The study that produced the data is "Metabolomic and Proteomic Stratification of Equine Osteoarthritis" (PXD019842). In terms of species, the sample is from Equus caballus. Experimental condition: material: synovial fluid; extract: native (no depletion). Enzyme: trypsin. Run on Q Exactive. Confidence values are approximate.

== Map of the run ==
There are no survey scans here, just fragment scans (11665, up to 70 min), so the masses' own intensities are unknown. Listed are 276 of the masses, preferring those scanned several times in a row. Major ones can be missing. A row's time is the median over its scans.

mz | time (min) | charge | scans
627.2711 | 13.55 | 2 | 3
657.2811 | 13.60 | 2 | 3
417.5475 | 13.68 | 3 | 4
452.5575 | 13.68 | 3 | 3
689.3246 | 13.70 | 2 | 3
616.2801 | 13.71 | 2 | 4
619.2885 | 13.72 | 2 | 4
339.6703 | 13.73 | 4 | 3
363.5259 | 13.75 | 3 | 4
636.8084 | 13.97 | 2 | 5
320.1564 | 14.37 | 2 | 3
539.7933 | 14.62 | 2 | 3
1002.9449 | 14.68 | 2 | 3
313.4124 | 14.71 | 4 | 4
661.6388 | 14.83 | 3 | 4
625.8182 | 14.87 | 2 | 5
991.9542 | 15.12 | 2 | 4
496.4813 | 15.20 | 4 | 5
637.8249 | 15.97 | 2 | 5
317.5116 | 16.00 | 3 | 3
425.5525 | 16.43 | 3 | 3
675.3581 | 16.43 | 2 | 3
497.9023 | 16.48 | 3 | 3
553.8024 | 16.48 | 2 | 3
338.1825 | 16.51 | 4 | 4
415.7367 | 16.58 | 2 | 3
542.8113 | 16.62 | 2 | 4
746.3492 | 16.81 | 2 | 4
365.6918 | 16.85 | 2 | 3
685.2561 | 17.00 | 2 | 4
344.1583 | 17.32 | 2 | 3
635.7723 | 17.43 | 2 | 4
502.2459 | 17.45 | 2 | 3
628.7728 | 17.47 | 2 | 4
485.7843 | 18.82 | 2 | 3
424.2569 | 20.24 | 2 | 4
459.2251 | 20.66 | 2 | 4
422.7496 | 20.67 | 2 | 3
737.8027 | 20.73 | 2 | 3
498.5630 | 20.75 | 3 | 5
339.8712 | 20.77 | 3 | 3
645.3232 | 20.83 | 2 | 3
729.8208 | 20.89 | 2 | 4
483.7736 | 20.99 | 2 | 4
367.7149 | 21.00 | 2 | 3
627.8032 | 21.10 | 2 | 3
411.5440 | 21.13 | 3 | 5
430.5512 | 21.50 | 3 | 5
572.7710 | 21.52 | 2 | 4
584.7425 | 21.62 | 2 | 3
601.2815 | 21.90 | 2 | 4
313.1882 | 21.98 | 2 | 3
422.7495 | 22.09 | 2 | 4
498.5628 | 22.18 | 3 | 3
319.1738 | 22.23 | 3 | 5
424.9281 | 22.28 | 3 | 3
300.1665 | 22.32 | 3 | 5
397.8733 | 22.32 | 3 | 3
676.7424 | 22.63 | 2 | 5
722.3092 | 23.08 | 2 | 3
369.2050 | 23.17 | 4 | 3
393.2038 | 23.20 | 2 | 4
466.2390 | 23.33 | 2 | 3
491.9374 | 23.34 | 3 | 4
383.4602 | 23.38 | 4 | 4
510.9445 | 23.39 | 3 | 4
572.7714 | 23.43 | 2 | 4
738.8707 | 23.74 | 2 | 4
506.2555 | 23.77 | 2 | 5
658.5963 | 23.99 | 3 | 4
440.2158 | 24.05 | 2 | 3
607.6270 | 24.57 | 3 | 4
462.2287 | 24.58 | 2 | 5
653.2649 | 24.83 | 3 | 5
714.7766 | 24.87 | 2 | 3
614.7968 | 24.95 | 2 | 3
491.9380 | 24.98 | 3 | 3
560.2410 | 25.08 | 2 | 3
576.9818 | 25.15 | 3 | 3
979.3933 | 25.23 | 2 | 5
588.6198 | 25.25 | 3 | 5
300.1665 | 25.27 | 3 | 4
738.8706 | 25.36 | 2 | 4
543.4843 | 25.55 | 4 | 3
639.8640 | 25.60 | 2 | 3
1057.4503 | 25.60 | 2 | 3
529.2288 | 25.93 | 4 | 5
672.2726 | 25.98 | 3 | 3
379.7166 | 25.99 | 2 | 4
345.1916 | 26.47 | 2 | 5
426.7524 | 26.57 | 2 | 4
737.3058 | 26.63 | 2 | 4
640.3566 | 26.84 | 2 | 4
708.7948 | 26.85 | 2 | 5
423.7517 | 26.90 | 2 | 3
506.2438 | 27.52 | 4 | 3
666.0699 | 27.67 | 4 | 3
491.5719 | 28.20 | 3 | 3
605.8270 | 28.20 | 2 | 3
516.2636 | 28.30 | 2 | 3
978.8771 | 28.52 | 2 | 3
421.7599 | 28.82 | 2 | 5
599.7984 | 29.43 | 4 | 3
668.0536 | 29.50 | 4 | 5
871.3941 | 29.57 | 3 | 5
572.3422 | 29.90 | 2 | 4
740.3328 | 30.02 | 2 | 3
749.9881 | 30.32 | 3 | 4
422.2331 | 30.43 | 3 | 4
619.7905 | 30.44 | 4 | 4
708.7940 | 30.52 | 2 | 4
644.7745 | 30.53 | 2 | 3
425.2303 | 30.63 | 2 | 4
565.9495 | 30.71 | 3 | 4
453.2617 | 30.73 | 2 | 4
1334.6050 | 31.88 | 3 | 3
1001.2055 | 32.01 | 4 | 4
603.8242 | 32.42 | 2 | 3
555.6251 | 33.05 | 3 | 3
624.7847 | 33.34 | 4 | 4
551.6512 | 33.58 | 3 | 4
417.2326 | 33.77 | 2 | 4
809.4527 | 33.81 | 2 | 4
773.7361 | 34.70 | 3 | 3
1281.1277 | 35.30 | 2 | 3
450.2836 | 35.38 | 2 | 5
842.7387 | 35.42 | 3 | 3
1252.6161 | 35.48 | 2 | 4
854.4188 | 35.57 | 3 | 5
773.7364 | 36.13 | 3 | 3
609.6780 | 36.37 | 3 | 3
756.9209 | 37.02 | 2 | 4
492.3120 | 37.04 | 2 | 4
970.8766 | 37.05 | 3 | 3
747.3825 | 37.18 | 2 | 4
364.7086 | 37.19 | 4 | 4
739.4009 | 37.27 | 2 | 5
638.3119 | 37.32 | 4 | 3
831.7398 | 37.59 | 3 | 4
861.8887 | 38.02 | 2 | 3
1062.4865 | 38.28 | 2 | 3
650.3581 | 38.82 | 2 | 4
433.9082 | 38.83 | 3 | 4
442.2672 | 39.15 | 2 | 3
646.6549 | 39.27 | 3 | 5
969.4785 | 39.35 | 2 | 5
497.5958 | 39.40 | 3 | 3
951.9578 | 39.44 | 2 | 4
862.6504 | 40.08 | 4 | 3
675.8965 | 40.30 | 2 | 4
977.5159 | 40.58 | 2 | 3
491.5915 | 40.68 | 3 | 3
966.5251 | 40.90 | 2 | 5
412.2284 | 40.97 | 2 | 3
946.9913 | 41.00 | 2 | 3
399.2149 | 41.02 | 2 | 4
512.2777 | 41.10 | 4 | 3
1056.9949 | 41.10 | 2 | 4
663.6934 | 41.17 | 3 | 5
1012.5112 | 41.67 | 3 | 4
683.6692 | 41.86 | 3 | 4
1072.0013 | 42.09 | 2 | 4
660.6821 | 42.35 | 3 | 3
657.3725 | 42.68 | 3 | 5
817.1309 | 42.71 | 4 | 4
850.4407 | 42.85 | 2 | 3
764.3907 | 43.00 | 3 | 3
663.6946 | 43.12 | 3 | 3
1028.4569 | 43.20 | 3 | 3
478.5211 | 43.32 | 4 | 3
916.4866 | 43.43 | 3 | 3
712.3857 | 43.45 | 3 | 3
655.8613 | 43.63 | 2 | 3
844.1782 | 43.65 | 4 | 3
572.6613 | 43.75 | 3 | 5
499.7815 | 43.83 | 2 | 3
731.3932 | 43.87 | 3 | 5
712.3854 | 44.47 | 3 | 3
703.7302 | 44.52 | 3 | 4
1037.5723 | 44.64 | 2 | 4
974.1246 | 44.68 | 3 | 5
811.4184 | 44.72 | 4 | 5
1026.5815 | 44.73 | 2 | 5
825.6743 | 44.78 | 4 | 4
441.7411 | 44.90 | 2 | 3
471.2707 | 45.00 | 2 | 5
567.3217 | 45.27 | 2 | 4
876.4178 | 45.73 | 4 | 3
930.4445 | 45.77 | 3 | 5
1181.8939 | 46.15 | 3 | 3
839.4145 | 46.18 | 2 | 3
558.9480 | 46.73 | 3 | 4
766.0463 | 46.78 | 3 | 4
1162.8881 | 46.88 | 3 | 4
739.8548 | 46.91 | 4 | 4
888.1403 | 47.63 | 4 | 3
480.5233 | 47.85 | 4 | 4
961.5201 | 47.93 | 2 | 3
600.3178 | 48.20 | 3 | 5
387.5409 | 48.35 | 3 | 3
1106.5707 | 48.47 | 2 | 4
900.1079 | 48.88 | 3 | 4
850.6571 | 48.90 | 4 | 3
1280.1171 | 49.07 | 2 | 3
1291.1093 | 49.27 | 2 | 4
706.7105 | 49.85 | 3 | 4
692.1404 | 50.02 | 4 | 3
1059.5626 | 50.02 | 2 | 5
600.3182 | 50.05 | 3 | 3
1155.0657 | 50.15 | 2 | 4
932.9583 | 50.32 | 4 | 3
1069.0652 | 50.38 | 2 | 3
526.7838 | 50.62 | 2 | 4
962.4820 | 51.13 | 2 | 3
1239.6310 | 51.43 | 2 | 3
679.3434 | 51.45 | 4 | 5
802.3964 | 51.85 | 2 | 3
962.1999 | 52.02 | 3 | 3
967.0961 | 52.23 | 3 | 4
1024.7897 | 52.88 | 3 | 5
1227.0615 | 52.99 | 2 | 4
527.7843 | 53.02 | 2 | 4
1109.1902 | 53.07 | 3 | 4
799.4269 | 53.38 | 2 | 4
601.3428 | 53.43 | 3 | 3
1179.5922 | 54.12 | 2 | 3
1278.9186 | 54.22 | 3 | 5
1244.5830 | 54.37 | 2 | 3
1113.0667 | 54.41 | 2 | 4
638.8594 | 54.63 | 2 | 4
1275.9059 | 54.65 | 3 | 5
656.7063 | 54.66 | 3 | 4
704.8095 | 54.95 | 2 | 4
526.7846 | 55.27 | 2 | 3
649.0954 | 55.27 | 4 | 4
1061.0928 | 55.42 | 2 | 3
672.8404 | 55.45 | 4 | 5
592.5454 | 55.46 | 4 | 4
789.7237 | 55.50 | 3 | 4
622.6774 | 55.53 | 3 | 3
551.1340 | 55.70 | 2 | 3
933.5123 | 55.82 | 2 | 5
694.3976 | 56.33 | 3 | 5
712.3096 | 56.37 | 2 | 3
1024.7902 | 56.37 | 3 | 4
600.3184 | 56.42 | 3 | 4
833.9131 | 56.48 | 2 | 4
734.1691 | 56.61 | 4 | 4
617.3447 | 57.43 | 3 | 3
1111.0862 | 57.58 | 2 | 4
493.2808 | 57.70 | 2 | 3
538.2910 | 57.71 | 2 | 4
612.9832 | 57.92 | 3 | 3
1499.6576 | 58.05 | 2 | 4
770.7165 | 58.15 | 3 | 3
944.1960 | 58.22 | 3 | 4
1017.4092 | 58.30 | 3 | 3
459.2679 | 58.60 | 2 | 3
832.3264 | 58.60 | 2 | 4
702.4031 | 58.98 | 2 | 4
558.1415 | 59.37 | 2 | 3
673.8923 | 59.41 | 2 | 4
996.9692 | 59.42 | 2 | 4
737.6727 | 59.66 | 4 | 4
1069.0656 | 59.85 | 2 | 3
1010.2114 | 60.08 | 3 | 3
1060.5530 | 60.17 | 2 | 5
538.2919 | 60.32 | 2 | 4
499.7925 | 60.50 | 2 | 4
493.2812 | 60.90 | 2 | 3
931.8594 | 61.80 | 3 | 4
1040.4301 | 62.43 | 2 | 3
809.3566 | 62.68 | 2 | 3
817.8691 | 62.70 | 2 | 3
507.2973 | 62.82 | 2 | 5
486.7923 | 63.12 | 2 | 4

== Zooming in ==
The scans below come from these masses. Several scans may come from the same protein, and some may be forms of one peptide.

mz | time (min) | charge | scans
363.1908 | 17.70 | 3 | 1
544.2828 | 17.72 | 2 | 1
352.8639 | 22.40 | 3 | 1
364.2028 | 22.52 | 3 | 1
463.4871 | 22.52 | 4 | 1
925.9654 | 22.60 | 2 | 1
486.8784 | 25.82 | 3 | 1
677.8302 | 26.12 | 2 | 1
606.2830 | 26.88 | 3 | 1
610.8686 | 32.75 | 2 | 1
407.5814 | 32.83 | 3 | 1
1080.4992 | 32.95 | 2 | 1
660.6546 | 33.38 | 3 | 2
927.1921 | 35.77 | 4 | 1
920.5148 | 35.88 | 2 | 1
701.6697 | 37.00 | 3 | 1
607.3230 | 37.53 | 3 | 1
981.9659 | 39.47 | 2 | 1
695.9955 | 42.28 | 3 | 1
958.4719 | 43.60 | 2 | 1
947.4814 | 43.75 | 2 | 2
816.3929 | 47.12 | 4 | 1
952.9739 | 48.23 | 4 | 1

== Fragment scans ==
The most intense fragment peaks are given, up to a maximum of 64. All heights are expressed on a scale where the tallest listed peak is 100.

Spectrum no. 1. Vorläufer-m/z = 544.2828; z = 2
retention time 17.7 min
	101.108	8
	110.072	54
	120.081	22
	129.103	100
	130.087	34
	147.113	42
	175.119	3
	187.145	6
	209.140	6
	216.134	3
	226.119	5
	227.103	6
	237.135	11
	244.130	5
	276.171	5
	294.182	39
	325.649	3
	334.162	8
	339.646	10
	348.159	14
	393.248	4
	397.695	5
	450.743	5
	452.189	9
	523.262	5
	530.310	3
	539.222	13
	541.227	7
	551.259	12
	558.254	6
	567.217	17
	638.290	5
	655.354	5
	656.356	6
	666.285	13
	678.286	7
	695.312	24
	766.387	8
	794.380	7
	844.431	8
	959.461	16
Identified fragments:
y1+: 147.113
y2+: 294.182
y3+: 393.248
y4+: 530.310
y7+: 844.431
y8+: 959.461
b2+: 244.130
b5+: 558.254
b6+: 695.312
b6++: 348.159
b7+: 794.380
b7++: 397.695
y1-H2O+: 129.103
y1-NH3+: 130.087
y2-H2O+: 276.171
b2-H2O+: 226.119
b2-NH3+: 227.103
b5-NH3+: 541.227
b6-NH3+: 678.286
b6-NH3++: 339.646
a1+: 101.108
a2+: 216.134
a7+: 766.387
int. HV-CO: 209.140
int. HV: 237.135
int. GEQH: 452.189
immonium H: 110.072
immonium F: 120.081
Top candidate: KDGEQHVFK, very strong, 99%

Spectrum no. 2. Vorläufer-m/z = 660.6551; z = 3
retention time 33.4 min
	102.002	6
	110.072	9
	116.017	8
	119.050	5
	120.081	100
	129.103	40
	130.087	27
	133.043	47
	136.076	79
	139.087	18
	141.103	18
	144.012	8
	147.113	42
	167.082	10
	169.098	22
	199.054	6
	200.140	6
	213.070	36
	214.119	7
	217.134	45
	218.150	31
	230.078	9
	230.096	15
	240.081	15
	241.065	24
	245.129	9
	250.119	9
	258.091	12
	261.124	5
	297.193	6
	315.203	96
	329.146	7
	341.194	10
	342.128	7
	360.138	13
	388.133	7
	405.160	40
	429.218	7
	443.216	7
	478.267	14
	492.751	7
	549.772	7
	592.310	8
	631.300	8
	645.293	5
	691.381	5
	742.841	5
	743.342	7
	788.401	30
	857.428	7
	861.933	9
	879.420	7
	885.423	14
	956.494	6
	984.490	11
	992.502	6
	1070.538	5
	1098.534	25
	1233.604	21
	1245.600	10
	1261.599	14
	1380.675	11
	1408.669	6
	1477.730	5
Identified fragments:
y1+: 147.113
y2+: 218.150
y3+: 315.203
y4+: 478.267
y5+: 592.310
y6+: 691.381
y14++: 788.401
y15++: 861.933
b2+: 258.091
b3+: 405.160
b11++: 645.293
y1-H2O+: 129.103
y1-NH3+: 130.087
y2-H2O+: 200.140
y3-H2O+: 297.193
b2-H2O+: 240.081
b13-H2O++: 742.841
a1+: 133.043
a2+: 230.096
int. PA-CO: 141.103
int. PA: 169.098
int. VN: 214.119
int. PF-CO: 217.134
int. PF: 245.129
int. YP: 261.124
int. PSR: 341.194
immonium F: 120.081
immonium Y: 136.076
b13-H2O++ 13C: 743.342
Top candidate: C[Carbamidomethyl]PFPSRPENGFVNYPAK, very strong, 99%

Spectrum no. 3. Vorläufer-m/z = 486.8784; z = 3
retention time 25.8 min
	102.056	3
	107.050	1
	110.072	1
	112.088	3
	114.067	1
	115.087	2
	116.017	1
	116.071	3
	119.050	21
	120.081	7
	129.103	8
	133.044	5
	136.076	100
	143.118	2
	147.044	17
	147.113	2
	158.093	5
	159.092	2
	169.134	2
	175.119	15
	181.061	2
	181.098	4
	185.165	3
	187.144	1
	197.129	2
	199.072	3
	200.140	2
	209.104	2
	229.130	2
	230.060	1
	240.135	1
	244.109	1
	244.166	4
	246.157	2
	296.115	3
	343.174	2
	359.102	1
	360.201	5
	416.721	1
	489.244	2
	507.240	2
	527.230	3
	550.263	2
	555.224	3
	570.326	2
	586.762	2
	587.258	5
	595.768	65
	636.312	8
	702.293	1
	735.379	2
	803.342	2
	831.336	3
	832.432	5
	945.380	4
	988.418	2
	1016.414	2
Identified fragments: no ion series assigned
Top candidate: unidentified

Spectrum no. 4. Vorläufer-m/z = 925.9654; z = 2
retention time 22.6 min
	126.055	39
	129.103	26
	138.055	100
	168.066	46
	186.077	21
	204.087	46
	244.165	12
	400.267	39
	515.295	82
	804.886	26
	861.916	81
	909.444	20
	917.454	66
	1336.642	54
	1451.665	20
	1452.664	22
Identified fragments:
y2+: 244.165
y3+: 400.267
y4+: 515.295
b11+: 1336.642
b12+: 1451.665
y1-H2O+: 129.103
prec-NH3++: 917.454
b12+ 13C: 1452.664
Top candidate: RGEC[Carbamidomethyl]IIYSNKDDRPK, weak, 60%

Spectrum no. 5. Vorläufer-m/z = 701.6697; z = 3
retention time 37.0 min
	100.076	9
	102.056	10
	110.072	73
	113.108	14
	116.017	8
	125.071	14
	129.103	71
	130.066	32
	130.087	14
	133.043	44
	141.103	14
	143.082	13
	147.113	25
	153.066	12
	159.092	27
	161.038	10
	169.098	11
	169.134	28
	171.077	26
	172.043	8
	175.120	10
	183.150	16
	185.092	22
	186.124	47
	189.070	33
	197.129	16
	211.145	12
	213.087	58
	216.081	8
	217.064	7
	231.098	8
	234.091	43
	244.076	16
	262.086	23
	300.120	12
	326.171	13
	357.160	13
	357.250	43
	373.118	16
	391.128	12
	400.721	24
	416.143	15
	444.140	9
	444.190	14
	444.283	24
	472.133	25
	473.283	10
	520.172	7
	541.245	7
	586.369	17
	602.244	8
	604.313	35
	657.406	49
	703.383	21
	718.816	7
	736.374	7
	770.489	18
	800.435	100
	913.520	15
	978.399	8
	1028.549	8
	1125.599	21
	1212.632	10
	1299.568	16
Identified fragments:
y1+: 147.113
y3+: 357.250
y4+: 444.283
y5+: 604.313
y6+: 703.383
y7+: 800.435
y7++: 400.721
y8+: 913.520
y9+: 1028.549
y10+: 1125.599
y11+: 1212.632
b2+: 262.086
b3+: 391.128
b4+: 520.172
b8+: 978.399
y1-H2O+: 129.103
y1-NH3+: 130.087
b2-H2O+: 244.076
b3-H2O+: 373.118
a1+: 133.043
a2+: 234.091
int. SPD: 300.120
int. PDL: 326.171
int. PVC[Carbamidomethyl]: 357.160
int. PVC[Carbamidomethyl]S: 444.190
int. PVC[Carbamidomethyl]SP: 541.245
immonium E: 102.056
immonium W: 159.092
Top candidate: C[Carbamidomethyl]TEEGKWSPDLPVC[Carbamidomethyl]SPIK, very strong, 99%

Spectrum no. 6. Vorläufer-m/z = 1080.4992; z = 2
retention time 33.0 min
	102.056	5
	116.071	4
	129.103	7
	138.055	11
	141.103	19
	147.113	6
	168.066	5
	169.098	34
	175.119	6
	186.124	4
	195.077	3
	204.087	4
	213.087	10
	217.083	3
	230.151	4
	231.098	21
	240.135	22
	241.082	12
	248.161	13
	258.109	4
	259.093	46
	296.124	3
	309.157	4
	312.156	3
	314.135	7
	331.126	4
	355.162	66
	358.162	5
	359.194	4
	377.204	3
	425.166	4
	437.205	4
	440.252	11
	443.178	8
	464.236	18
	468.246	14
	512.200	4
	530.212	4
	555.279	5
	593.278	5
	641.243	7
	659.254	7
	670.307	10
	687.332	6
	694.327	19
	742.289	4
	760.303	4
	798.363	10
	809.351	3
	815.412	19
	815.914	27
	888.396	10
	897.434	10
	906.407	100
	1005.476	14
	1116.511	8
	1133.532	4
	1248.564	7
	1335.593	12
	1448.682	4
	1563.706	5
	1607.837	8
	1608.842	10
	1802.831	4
Identified fragments:
y1+: 147.113
y2+: 248.161
y3+: 377.204
y4+: 464.236
y5+: 593.278
y6+: 694.327
y7+: 809.351
y8+: 906.407
y9+: 1005.476
y10+: 1133.532
y11+: 1248.564
y12+: 1335.593
y13+: 1448.682
y14+: 1563.706
y17+: 1802.831
b2+: 259.093
b3+: 358.162
y1-H2O+: 129.103
y2-H2O+: 230.151
y3-H2O+: 359.194
y8-H2O+: 888.396
y10-NH3+: 1116.511
b2-H2O+: 241.082
b4-H2O+: 437.205
a1+: 102.056
a2+: 231.098
int. PA-CO: 141.103
int. PA: 169.098
int. PD: 213.087
int. DT: 217.083
int. PAA: 240.135
int. AAD: 258.109
int. PDT-H2O: 296.124
int. VPD: 312.156
int. PDT: 314.135
int. SDQ: 331.126
int. PAAD: 355.162
int. PDTE: 443.178
int. PAADL: 468.246
int. PDTES: 530.212
int. PAADLS: 555.279
int. PDTESE: 659.254
Top candidate: EEVPAADLSDQVPDTESETK, very strong, 99%

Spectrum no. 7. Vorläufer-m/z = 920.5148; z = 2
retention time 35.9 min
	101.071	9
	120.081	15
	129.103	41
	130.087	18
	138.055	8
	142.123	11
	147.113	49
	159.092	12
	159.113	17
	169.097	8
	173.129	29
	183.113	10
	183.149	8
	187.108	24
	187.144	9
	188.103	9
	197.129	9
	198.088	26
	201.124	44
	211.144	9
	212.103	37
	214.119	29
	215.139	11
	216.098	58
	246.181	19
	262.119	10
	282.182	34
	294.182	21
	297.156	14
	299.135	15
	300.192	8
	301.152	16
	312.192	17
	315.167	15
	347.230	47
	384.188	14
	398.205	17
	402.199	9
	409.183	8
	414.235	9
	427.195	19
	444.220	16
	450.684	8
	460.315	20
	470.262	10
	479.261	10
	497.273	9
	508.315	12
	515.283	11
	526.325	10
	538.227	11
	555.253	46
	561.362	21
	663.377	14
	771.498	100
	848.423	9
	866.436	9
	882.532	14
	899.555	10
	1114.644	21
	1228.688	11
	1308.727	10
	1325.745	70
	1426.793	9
Identified fragments:
y1+: 147.113
y2+: 246.181
y3+: 347.230
y4+: 460.315
y5+: 561.362
y7+: 771.498
y8+: 899.555
y10+: 1114.644
y11+: 1228.688
y12+: 1325.745
y12++: 663.377
y13+: 1426.793
b2+: 201.124
b3+: 300.192
b4+: 414.235
b5+: 515.283
y1-H2O+: 129.103
y1-NH3+: 130.087
y8-NH3+: 882.532
y12-NH3+: 1308.727
b2-H2O+: 183.113
b3-H2O+: 282.182
b5-H2O+: 497.273
a2+: 173.129
int. SV-CO: 159.113
int. SV-H2O: 169.097
int. PL-CO: 183.149
int. SV: 187.108
int. LT-CO: 187.144
int. NT-CO: 188.103
int. LT-H2O: 197.129
int. NT-H2O: 198.088
int. PL: 211.144
int. PN: 212.103
int. VN: 214.119
int. LT: 215.139
int. NT: 216.098
int. PLT-H2O: 294.182
int. VNT-H2O: 297.156
int. PNS: 299.135
int. SVN: 301.152
int. PLT: 312.192
int. VNT: 315.167
int. SVNT: 402.199
int. NTPN: 427.195
int. PLTIT: 526.325
int. PNSQQ: 555.253
immonium Q: 101.071
Top candidate: LSVNTPNSQQPLTITVK, very strong, 99%

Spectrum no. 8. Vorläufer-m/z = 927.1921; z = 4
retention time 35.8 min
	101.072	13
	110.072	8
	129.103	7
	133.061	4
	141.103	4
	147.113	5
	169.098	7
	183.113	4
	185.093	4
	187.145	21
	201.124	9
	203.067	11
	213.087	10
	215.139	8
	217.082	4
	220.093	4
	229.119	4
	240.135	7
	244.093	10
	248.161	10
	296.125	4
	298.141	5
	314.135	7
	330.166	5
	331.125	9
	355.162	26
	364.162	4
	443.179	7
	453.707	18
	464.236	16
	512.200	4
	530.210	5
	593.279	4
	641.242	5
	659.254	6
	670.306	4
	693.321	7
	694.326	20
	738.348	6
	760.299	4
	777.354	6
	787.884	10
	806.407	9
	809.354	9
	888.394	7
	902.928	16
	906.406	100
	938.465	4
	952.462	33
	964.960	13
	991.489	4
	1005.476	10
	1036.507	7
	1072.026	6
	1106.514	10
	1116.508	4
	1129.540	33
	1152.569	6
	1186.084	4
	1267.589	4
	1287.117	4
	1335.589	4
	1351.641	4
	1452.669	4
Compared with scan 6, the neutral mass is about 1545.76 Da heavier. Shared peaks include scan 6's y2+, y4+, y5+, y6+, y7+, y8+, y9+ and y12+.
Identified fragments:
y1+: 147.113
y2+: 248.161
y4+: 464.236
y5+: 593.279
y6+: 694.326
y7+: 809.354
y8+: 906.406
y8++: 453.707
y9+: 1005.476
y12+: 1335.589
b2+: 215.139
b3+: 330.166
b6+: 693.321
b7+: 806.407
b9+: 991.489
b10+: 1106.514
b16++: 902.928
b17++: 952.462
b19++: 1036.507
b20++: 1072.026
b21++: 1129.540
b22++: 1186.084
b24++: 1287.117
y1-H2O+: 129.103
y8-H2O+: 888.394
y10-NH3+: 1116.508
a2+: 187.145
int. PA-CO: 141.103
int. PA: 169.098
int. LS-H2O: 183.113
int. DP-CO: 185.093
int. LS: 201.124
int. SD: 203.067
int. DP: 213.087
int. DT: 217.082
int. LD: 229.119
int. PAA: 240.135
int. QN[Deamidated]: 244.093
int. PDT-H2O: 296.125
int. PDT: 314.135
int. SDQ: 331.125
int. PAAD: 355.162
int. PEH: 364.162
int. PDTE: 443.179
int. PDTES: 530.210
int. PDTESE: 659.254
immonium Q: 101.072
immonium H: 110.072
Top candidate: TLDPEHLGQN[Deamidated]GVQREEVPAADLSDQVPDTESETK, strong, 95%

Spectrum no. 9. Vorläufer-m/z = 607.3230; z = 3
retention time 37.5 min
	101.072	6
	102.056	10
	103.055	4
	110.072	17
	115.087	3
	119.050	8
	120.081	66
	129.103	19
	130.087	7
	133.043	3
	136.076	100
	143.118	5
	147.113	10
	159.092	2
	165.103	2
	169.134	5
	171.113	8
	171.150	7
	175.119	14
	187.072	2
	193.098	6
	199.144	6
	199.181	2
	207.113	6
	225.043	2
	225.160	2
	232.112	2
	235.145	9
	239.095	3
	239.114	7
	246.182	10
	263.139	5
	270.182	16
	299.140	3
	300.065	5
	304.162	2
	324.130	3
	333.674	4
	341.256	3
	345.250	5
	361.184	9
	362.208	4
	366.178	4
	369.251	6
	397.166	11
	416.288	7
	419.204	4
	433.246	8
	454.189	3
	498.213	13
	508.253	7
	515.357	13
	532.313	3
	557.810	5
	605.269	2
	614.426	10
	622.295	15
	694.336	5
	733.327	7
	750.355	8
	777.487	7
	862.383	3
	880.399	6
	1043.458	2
Identified fragments:
y1+: 147.113
y2+: 246.182
y3+: 345.250
y4+: 416.288
y5+: 515.357
y6+: 614.426
y7+: 777.487
b3+: 397.166
b4+: 498.213
b6+: 694.336
b8+: 880.399
b9+: 1043.458
y1-H2O+: 129.103
y1-NH3+: 130.087
b8-H2O+: 862.383
a1+: 133.043
a2+: 232.112
int. VA-CO: 143.118
int. VA: 171.113
int. VV-CO: 171.150
int. EG: 187.072
int. VV: 199.144
int. YV-CO: 235.145
int. HT: 239.114
int. YV: 263.139
int. VVA: 270.182
int. YVV: 362.208
int. VVAV: 369.251
int. YVVA: 433.246
immonium E: 102.056
immonium H: 110.072
immonium Y: 136.076
Top candidate: C[Carbamidomethyl]VHTPVEGYYVVAVVK, very strong, 99%

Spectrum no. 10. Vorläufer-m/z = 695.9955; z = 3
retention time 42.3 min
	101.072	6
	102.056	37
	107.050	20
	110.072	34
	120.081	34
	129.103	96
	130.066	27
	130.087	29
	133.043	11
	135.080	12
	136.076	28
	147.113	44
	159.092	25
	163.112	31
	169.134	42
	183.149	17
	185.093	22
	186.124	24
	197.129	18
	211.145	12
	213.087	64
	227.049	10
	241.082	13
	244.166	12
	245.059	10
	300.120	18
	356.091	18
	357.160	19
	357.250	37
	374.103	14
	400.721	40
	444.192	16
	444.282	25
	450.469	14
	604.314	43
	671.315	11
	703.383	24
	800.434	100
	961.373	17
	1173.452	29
Relative to scan 5, this peptide measures about 17.02 Da lighter. The peaks in common include that scan's y1+, y3+, y4+, y5+, y6+, y7+ and y7++. Moved by the same mass: that scan's b2+ to 245.059, b3+ to 374.103, b8+ to 961.373.
Identified fragments:
y1+: 147.113
y3+: 357.250
y4+: 444.282
y5+: 604.314
y6+: 703.383
y7+: 800.434
y7++: 400.721
b2+: 245.059
b3+: 374.103
b8+: 961.373
b10+: 1173.452
y1-H2O+: 129.103
y1-NH3+: 130.087
b2-H2O+: 227.049
b3-H2O+: 356.091
int. PV-CO: 169.134
int. LP-CO: 183.149
int. SP: 185.093
int. GK: 186.124
int. PV: 197.129
int. LP: 211.145
int. PD: 213.087
int. SPD: 300.120
int. PVC[Carbamidomethyl]: 357.160
int. PVC[Carbamidomethyl]S: 444.192
immonium E: 102.056
immonium C(cam): 133.043
immonium W: 159.092
Top candidate: C[Pyro-carbamidomethyl]TEEGKWSPDLPVC[Carbamidomethyl]SPIK, moderate, 75%

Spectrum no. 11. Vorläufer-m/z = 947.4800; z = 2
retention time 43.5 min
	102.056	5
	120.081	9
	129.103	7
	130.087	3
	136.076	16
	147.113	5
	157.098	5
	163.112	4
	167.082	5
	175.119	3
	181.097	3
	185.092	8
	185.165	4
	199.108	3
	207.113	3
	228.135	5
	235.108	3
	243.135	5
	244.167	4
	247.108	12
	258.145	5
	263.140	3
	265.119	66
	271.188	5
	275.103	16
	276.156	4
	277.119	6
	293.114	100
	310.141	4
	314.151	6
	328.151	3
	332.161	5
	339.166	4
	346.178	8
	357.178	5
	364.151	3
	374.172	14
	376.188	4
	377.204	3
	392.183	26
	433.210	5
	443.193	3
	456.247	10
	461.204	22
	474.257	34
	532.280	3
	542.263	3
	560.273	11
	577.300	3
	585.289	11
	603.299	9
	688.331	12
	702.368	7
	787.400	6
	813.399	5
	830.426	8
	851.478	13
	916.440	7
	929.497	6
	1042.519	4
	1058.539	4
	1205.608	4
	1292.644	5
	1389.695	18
Identified fragments:
y1+: 147.113
y2+: 276.156
y3+: 377.204
y4+: 474.257
y5+: 603.299
y6+: 702.368
y7+: 830.426
y8+: 929.497
y9+: 1058.539
y10+: 1205.608
y11+: 1292.644
y12+: 1389.695
b2+: 293.114
b3+: 392.183
y1-H2O+: 129.103
y1-NH3+: 130.087
y2-H2O+: 258.145
y4-H2O+: 456.247
y5-H2O+: 585.289
y7-NH3+: 813.399
b2-H2O+: 275.103
b3-H2O+: 374.172
a1+: 102.056
a2+: 265.119
int. PS-CO: 157.098
int. PS-H2O: 167.082
int. PT-H2O: 181.097
int. PS: 185.092
int. PT: 199.108
int. SF-CO: 207.113
int. VQ: 228.135
int. SF: 235.108
int. YV: 263.140
int. FE: 277.119
int. EPT-H2O: 310.141
int. PSF-H2O: 314.151
int. EPT: 328.151
int. PSF: 332.161
int. EVQ-H2O: 339.166
int. EVQ: 357.178
int. SFE: 364.151
int. FEV: 376.188
int. PSFE: 461.204
int. PSFEV: 560.273
int. PSFEVQ: 688.331
immonium F: 120.081
immonium Y: 136.076
Top candidate: EYVLPSFEVQVEPTEK, very strong, 99%

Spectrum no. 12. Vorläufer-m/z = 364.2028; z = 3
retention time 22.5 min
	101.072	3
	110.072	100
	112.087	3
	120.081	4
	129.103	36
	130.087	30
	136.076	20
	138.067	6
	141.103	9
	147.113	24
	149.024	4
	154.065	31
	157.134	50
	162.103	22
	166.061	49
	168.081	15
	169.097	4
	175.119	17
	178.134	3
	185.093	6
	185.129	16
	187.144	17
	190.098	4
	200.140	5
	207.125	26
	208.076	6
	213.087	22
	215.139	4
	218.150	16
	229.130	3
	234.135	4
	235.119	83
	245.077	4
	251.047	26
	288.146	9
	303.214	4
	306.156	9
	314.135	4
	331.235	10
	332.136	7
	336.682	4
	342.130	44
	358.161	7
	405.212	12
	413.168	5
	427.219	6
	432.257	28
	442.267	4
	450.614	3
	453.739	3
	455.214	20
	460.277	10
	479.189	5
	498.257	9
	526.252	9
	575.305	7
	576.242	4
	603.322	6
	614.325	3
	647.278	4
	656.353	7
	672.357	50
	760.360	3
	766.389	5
Identified fragments:
y1+: 147.113
y2+: 218.150
y3+: 331.235
y4+: 460.277
y5+: 575.305
y6+: 672.357
y6++: 336.682
y7++: 405.212
y8++: 453.739
b2+: 185.129
b7+: 760.360
y1-H2O+: 129.103
y1-NH3+: 130.087
y2-H2O+: 200.140
y4-H2O+: 442.267
a2+: 157.134
int. APH: 306.156
int. PDE: 342.130
int. DEL: 358.161
int. PDEL: 455.214
int. HPDE: 479.189
int. PDELA: 526.252
int. PHPDE: 576.242
immonium H: 110.072
Top candidate: LAPHPDELAK, very strong, 99%

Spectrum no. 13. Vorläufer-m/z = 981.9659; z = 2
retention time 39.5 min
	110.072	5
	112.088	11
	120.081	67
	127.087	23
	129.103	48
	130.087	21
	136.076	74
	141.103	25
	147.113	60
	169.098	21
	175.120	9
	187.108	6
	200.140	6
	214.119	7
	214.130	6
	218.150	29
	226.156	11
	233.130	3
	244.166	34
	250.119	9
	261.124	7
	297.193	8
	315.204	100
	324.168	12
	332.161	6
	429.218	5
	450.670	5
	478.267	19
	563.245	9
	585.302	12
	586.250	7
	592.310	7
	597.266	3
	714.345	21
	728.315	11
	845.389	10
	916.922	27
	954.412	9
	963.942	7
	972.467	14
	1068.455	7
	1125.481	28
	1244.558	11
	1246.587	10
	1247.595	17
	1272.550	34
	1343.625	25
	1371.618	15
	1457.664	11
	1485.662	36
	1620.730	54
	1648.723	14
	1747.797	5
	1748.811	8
Relative to scan 2, this peptide measures about 17.03 Da lighter. Recurring here: scan 2's y1+, y2+, y3+, y4+ and y5+.
Identified fragments:
y1+: 147.113
y2+: 218.150
y3+: 315.204
y4+: 478.267
y5+: 592.310
b6+: 728.315
b8+: 954.412
b9+: 1068.455
b10+: 1125.481
b10++: 563.245
b11+: 1272.550
b12+: 1371.618
b13+: 1485.662
b14+: 1648.723
y1-H2O+: 129.103
y1-NH3+: 130.087
y2-H2O+: 200.140
y3-H2O+: 297.193
a11+: 1244.558
a12+: 1343.625
a13+: 1457.664
a14+: 1620.730
int. PA-CO: 141.103
int. PA: 169.098
int. VN: 214.119
int. YP-CO: 233.130
int. YP: 261.124
int. FPS: 332.161
immonium R-NH3: 112.088
immonium F: 120.081
immonium Y: 136.076
Top candidate: C[Pyro-carbamidomethyl]PFPSRPENGFVNYPAK, moderate, 65%

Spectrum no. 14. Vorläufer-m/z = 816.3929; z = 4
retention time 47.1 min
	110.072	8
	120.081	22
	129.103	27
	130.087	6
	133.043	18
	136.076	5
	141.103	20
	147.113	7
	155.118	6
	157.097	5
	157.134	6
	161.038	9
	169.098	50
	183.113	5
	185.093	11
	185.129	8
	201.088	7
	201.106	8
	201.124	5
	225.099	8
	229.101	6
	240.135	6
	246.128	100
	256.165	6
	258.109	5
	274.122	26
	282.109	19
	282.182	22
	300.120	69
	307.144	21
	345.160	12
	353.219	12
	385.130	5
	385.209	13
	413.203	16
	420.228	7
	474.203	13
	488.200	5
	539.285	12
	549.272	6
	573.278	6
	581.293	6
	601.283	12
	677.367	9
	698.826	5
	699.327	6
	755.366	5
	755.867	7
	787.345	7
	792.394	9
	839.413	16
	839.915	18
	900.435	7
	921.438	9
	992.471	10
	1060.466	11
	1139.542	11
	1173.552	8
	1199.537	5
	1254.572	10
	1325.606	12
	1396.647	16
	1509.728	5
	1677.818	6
Identified fragments: no ion series assigned
Top candidate: unknown

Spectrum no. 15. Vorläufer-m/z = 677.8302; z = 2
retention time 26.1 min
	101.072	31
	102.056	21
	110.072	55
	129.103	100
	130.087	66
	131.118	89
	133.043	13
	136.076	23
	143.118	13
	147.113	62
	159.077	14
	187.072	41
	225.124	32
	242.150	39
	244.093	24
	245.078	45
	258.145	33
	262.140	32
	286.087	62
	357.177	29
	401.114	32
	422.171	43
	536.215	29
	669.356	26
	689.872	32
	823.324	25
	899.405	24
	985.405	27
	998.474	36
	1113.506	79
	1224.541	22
Identified fragments:
y1+: 147.113
y8+: 899.405
y9+: 998.474
y10+: 1113.506
b2+: 242.150
b3+: 357.177
y1-H2O+: 129.103
y1-NH3+: 130.087
y2-NH3+: 258.145
y11-NH3+: 1224.541
b2-NH3+: 225.124
immonium Q: 101.072
Top candidate: LQDVDDASITQK, carrying a sodium ion in place of a proton (+21.982 Da) at an undetermined site, weak, 40%

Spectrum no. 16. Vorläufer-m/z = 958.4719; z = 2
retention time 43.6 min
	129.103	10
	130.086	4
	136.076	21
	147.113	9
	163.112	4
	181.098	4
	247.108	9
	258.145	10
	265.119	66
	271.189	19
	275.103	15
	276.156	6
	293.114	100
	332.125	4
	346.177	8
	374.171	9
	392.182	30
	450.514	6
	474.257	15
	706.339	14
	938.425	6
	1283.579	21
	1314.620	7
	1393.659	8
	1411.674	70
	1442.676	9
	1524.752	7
Identified fragments:
y1+: 147.113
y2+: 276.156
y4+: 474.257
y11+: 1314.620
y12+: 1411.674
y12++: 706.339
y13+: 1524.752
b2+: 293.114
b3+: 392.182
b12+: 1442.676
y1-H2O+: 129.103
y1-NH3+: 130.086
y2-H2O+: 258.145
y12-H2O+: 1393.659
b2-H2O+: 275.103
b3-H2O+: 374.171
a2+: 265.119
immonium Y: 136.076
Top candidate: EYVLPSFEVQVEPTEK plus a sodium ion in place of a proton (+21.982 Da), site not determined, weak, 40%

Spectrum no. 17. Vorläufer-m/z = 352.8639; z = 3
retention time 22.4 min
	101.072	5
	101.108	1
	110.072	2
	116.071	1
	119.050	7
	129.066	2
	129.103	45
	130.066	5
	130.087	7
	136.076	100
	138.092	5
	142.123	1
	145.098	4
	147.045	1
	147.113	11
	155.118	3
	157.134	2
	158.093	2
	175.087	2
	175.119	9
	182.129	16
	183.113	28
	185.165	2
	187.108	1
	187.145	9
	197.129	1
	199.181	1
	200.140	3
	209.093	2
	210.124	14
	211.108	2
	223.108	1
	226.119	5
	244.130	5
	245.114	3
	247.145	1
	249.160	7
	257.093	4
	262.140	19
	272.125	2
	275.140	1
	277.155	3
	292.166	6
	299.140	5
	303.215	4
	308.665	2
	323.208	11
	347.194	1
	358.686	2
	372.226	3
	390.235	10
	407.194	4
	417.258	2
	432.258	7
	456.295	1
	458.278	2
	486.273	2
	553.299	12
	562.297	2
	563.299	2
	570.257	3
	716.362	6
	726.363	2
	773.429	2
Identified fragments:
y1+: 147.113
y2+: 262.140
y3+: 390.235
y4+: 553.299
y4++: 277.155
y5+: 716.362
y5++: 358.686
y1-H2O+: 129.103
y1-NH3+: 130.087
y2-H2O+: 244.130
y2-NH3+: 245.114
y3-H2O+: 372.226
y3-NH3++: 187.108
b2-H2O+: 210.124
b2-NH3+: 211.108
b3-H2O+: 323.208
b4-H2O+: 486.273
a1+: 101.072
a2+: 200.140
int. YK: 292.166
int. YKD: 407.194
int. YYKD: 570.257
immonium K: 101.108
immonium Y: 136.076
Top candidate: QVLYYKDK, very strong, 99%

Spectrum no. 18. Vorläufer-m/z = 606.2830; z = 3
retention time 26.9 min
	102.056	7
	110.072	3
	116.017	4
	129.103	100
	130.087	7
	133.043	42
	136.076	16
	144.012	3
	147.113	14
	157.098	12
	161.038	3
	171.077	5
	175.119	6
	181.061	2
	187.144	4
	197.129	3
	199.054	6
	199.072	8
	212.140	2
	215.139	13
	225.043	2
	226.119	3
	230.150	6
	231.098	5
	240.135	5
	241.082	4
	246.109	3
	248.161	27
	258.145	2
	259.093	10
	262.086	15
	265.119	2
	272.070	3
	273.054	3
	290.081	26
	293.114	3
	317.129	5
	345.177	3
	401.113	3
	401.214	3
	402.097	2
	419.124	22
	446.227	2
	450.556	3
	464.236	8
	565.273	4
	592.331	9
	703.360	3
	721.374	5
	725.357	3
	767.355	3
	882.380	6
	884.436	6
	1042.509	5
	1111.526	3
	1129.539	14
Identified fragments:
y1+: 147.113
y2+: 248.161
y4+: 464.236
y5+: 592.331
y6+: 721.374
y7+: 884.436
y9+: 1042.509
y10+: 1129.539
y10++: 565.273
b2+: 157.098
b3+: 317.129
y1-NH3+: 130.087
y2-H2O+: 230.150
y3-H2O+: 345.177
y4-H2O+: 446.227
y6-H2O+: 703.360
y10-H2O+: 1111.526
a2+: 129.103
int. EE-CO: 231.098
int. EK-H2O: 240.135
int. EE-H2O: 241.082
int. SGT: 246.109
int. EK: 258.145
int. EE: 259.093
int. C[Carbamidomethyl]E-CO: 262.086
int. TY: 265.119
int. C[Carbamidomethyl]E-H2O: 272.070
int. C[Carbamidomethyl]E: 290.081
int. YE: 293.114
int. C[Carbamidomethyl]EE-H2O: 401.113
int. C[Carbamidomethyl]EE: 419.124
immonium E: 102.056
immonium C(cam): 133.043
immonium Y: 136.076
Top candidate: GVC[Carbamidomethyl]EEISGTYEKTDTK, very strong, 99%

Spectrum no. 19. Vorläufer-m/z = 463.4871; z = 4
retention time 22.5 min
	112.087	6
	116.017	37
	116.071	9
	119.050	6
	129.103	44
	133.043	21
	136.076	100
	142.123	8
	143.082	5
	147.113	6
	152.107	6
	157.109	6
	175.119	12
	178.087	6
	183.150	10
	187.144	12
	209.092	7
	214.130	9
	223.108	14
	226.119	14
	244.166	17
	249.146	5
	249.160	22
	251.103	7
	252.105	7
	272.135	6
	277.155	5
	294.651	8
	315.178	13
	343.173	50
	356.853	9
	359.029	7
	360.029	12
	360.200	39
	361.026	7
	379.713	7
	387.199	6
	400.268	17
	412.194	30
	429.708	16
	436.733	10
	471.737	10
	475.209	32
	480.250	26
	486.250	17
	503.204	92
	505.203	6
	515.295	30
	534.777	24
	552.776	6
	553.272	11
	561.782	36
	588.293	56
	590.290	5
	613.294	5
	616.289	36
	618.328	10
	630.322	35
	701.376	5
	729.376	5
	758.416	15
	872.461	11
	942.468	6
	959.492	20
Identified fragments:
y1+: 147.113
y2+: 244.166
y3+: 400.268
y4+: 515.295
y5+: 630.322
y6+: 758.416
y6++: 379.713
y7+: 872.461
y7++: 436.733
y8+: 959.492
y8++: 480.250
y9++: 561.782
y10++: 618.328
b2+: 214.130
b3+: 343.173
b4+: 503.204
b4++: 252.105
b5+: 616.289
b6+: 729.376
y1-H2O+: 129.103
y4-H2O++: 249.146
y5-NH3+: 613.294
y8-NH3+: 942.468
y8-NH3++: 471.737
y9-H2O++: 552.776
y9-NH3++: 553.272
a3+: 315.178
a4+: 475.209
a5+: 588.293
a6+: 701.376
int. YS-CO: 223.108
int. IY-CO: 249.160
int. YS: 251.103
int. DR: 272.135
int. IY: 277.155
immonium R-NH3: 112.087
immonium C(cam): 133.043
immonium Y: 136.076
Top candidate: RGEC[Carbamidomethyl]IIYSNKDDRPK, very strong, 99%

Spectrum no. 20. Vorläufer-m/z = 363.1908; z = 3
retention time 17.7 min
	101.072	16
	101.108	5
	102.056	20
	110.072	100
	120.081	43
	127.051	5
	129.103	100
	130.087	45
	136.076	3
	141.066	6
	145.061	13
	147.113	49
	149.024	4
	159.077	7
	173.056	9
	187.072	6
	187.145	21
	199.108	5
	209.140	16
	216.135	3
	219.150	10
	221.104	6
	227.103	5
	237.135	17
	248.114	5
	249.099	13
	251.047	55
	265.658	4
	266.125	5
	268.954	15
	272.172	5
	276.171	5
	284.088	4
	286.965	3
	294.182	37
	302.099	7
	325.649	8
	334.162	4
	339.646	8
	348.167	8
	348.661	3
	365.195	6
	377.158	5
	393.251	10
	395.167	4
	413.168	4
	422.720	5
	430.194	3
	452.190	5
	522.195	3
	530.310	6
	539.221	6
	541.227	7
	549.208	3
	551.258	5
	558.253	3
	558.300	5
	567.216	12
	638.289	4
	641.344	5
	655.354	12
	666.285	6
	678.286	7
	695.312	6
The same neutral mass as scan 1, at another charge and at about the same time. Recurring here: that scan's b5+, b6+, y1+, y2+, y3+ and y4+.
Identified fragments:
y1+: 147.113
y2+: 294.182
y3+: 393.251
y4+: 530.310
y4++: 265.658
y7++: 422.720
b4+: 430.194
b5+: 558.253
b6+: 695.312
y1-H2O+: 129.103
y1-NH3+: 130.087
y2-H2O+: 276.171
y5-NH3+: 641.344
b2-NH3+: 227.103
b4-NH3+: 413.168
b5-NH3+: 541.227
b6-NH3+: 678.286
b6-NH3++: 339.646
a1+: 101.108
a2+: 216.135
int. DG-CO: 145.061
int. GE-CO: 159.077
int. DG: 173.056
int. GE: 187.072
int. HV-CO: 209.140
int. HV: 237.135
int. QH: 266.125
int. DGE-H2O: 284.088
int. DGE: 302.099
int. QHV: 365.195
int. EQH-H2O: 377.158
int. EQH: 395.167
int. GEQH: 452.190
immonium Q: 101.072
immonium E: 102.056
immonium H: 110.072
immonium F: 120.081
Top candidate: KDGEQHVFK, very strong, 99%

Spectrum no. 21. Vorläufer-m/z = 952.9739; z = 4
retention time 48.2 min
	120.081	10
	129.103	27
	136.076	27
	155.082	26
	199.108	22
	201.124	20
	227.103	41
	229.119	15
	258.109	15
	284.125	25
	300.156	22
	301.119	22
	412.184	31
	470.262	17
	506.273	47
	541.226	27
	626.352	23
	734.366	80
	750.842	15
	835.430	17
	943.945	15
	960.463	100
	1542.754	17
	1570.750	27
Identified fragments:
y4+: 506.273
y6+: 734.366
y8+: 960.463
y13++: 750.842
b2+: 229.119
b3+: 300.156
b5+: 470.262
b7+: 626.352
a2+: 201.124
int. PG: 155.082
int. EP-CO: 199.108
int. EP: 227.103
int. EQ: 258.109
int. PGE: 284.125
int. PGEQ: 412.184
int. PGEQE: 541.226
immonium F: 120.081
Top candidate: EVALGVGIPGDSIVTLADRGEC[Carbamidomethyl]VPGEQEPEPMPFSR, weak, 60%

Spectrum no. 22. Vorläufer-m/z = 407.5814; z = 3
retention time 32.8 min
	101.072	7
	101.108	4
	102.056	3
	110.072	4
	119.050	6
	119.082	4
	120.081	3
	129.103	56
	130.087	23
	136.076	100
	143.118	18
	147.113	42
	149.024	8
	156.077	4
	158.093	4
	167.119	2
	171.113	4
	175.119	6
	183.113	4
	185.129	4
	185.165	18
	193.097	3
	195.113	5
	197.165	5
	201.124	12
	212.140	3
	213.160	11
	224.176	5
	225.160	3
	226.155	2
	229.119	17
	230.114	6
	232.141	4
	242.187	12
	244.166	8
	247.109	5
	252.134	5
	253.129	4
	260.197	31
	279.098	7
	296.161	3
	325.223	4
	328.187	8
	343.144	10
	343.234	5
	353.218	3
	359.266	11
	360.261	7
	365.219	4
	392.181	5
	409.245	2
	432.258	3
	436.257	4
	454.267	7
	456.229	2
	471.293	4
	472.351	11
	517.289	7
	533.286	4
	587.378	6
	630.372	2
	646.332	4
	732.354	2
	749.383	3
Identified fragments:
y1+: 147.113
y2+: 260.197
y3+: 359.266
y4+: 472.351
y5+: 587.378
b2+: 242.187
b3+: 343.234
b4+: 471.293
b6+: 749.383
y1-H2O+: 129.103
y1-NH3+: 130.087
b2-H2O+: 224.176
b2-NH3+: 225.160
b3-H2O+: 325.223
b4-NH3+: 454.267
b6-NH3+: 732.354
a1+: 101.108
int. LV-CO: 185.165
int. DL-CO: 201.124
int. LV: 213.160
int. DL: 229.119
int. TQ: 230.114
int. YD: 279.098
int. DLV: 328.187
int. YDL: 392.181
immonium Q: 101.072
immonium Y: 136.076
Top candidate: KLTQYDLVIK, very strong, 99%

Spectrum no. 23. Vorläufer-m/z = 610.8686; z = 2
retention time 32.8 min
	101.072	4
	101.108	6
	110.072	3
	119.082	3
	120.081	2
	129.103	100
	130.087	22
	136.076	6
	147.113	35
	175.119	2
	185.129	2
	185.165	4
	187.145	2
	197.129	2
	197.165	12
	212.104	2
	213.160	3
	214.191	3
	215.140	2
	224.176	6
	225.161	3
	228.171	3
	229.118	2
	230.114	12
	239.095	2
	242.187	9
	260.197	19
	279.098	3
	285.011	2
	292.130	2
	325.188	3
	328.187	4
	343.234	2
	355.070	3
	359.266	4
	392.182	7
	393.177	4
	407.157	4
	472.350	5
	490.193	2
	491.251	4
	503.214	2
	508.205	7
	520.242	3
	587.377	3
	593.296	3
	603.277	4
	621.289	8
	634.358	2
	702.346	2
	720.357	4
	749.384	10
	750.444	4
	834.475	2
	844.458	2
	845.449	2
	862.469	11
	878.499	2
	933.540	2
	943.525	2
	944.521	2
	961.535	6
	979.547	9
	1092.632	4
The same neutral mass as scan 22, in a different charge state and at about the same time. The peaks in common include scan 22's b2+, b3+, b6+, y1+, y2+, y3+, y4+ and y5+.
Identified fragments:
y1+: 147.113
y2+: 260.197
y3+: 359.266
y4+: 472.350
y5+: 587.377
y6+: 750.444
y7+: 878.499
y8+: 979.547
y9+: 1092.632
b2+: 242.187
b3+: 343.234
b5+: 634.358
b6+: 749.384
b7+: 862.469
b8+: 961.535
y1-H2O+: 129.103
y1-NH3+: 130.087
b2-H2O+: 224.176
b2-NH3+: 225.161
b7-H2O+: 844.458
b7-NH3+: 845.449
b8-H2O+: 943.525
a1+: 101.108
a2+: 214.191
a7+: 834.475
a8+: 933.540
int. LV-CO: 185.165
int. LT-CO: 187.145
int. LT-H2O: 197.129
int. TQ-H2O: 212.104
int. LV: 213.160
int. LT: 215.140
int. DL: 229.118
int. TQ: 230.114
int. YD: 279.098
int. QY: 292.130
int. DLV: 328.187
int. YDL: 392.182
int. TQY: 393.177
int. QYD: 407.157
int. YDLV: 491.251
int. TQYD: 508.205
int. QYDL: 520.242
immonium Q: 101.072
immonium Y: 136.076
b8-H2O+ 13C: 944.521
Top candidate: KLTQYDLVIK, very strong, 99%

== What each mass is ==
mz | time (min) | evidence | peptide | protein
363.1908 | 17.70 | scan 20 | KDGEQHVFK | CFB
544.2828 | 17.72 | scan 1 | KDGEQHVFK | CFB
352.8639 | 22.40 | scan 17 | QVLYYKDK | APOH
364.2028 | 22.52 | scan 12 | LAPHPDELAK | IGHM
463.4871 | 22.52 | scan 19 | RGEC[Carbamidomethyl]IIYSNKDDRPK | AFM
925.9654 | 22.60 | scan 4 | RGEC[Carbamidomethyl]IIYSNKDDRPK (uncertain) | AFM, if the peptide is right
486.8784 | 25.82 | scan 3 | unlabelled | -
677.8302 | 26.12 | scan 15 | LQDVDDASITQK + a sodium ion in place of a proton (+21.982 Da) (site open) (only a guess) | AFM, if the peptide is right
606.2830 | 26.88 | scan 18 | GVC[Carbamidomethyl]EEISGTYEKTDTK | AMBP
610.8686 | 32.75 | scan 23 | KLTQYDLVIK | ITIH1
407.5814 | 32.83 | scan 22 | KLTQYDLVIK | ITIH1
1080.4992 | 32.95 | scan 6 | EEVPAADLSDQVPDTESETK | Complement C3 (A0A9L0RG95)
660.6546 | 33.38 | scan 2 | C[Carbamidomethyl]PFPSRPENGFVNYPAK | APOH
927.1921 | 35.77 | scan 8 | TLDPEHLGQN[Deamidated]GVQREEVPAADLSDQVPDTESETK | Complement C3 (A0A9L0RG95)
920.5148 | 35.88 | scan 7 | LSVNTPNSQQPLTITVK | a variant or close relative of Complement C3 (A0A9L0RG95)
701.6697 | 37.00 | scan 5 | C[Carbamidomethyl]TEEGKWSPDLPVC[Carbamidomethyl]SPIK | APOH
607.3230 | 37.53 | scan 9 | C[Carbamidomethyl]VHTPVEGYYVVAVVK | Transferrin (F6PKE1)
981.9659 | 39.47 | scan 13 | C[Pyro-carbamidomethyl]PFPSRPENGFVNYPAK (uncertain) | APOH, if the peptide is right
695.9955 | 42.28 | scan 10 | C[Pyro-carbamidomethyl]TEEGKWSPDLPVC[Carbamidomethyl]SPIK (uncertain) | APOH, if the peptide is right
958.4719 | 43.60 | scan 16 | EYVLPSFEVQVEPTEK + a sodium ion in place of a proton (+21.982 Da) (site open) (only a guess) | Complement C3 (A0A9L0RG95), if the peptide is right
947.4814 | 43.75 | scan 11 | EYVLPSFEVQVEPTEK | Complement C3 (A0A9L0RG95)
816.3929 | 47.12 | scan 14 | unlabelled | -
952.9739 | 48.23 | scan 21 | EVALGVGIPGDSIVTLADRGEC[Carbamidomethyl]VPGEQEPEPMPFSR (uncertain) | AMBP, if the peptide is right

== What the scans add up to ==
- Scans 2, 5 and 17: 3 peptides of Beta-2-glycoprotein 1 (APOH, F6Z041). These scans cover residues 124-141 and 205-229 of its 345 residues. Scans 10 and 13 may belong here too.
- Scans 6, 7, 8 and 11: 4 peptides of Complement C3 (C3, A0A9L0RG95) or of its close relatives. Scan 16 may belong here too.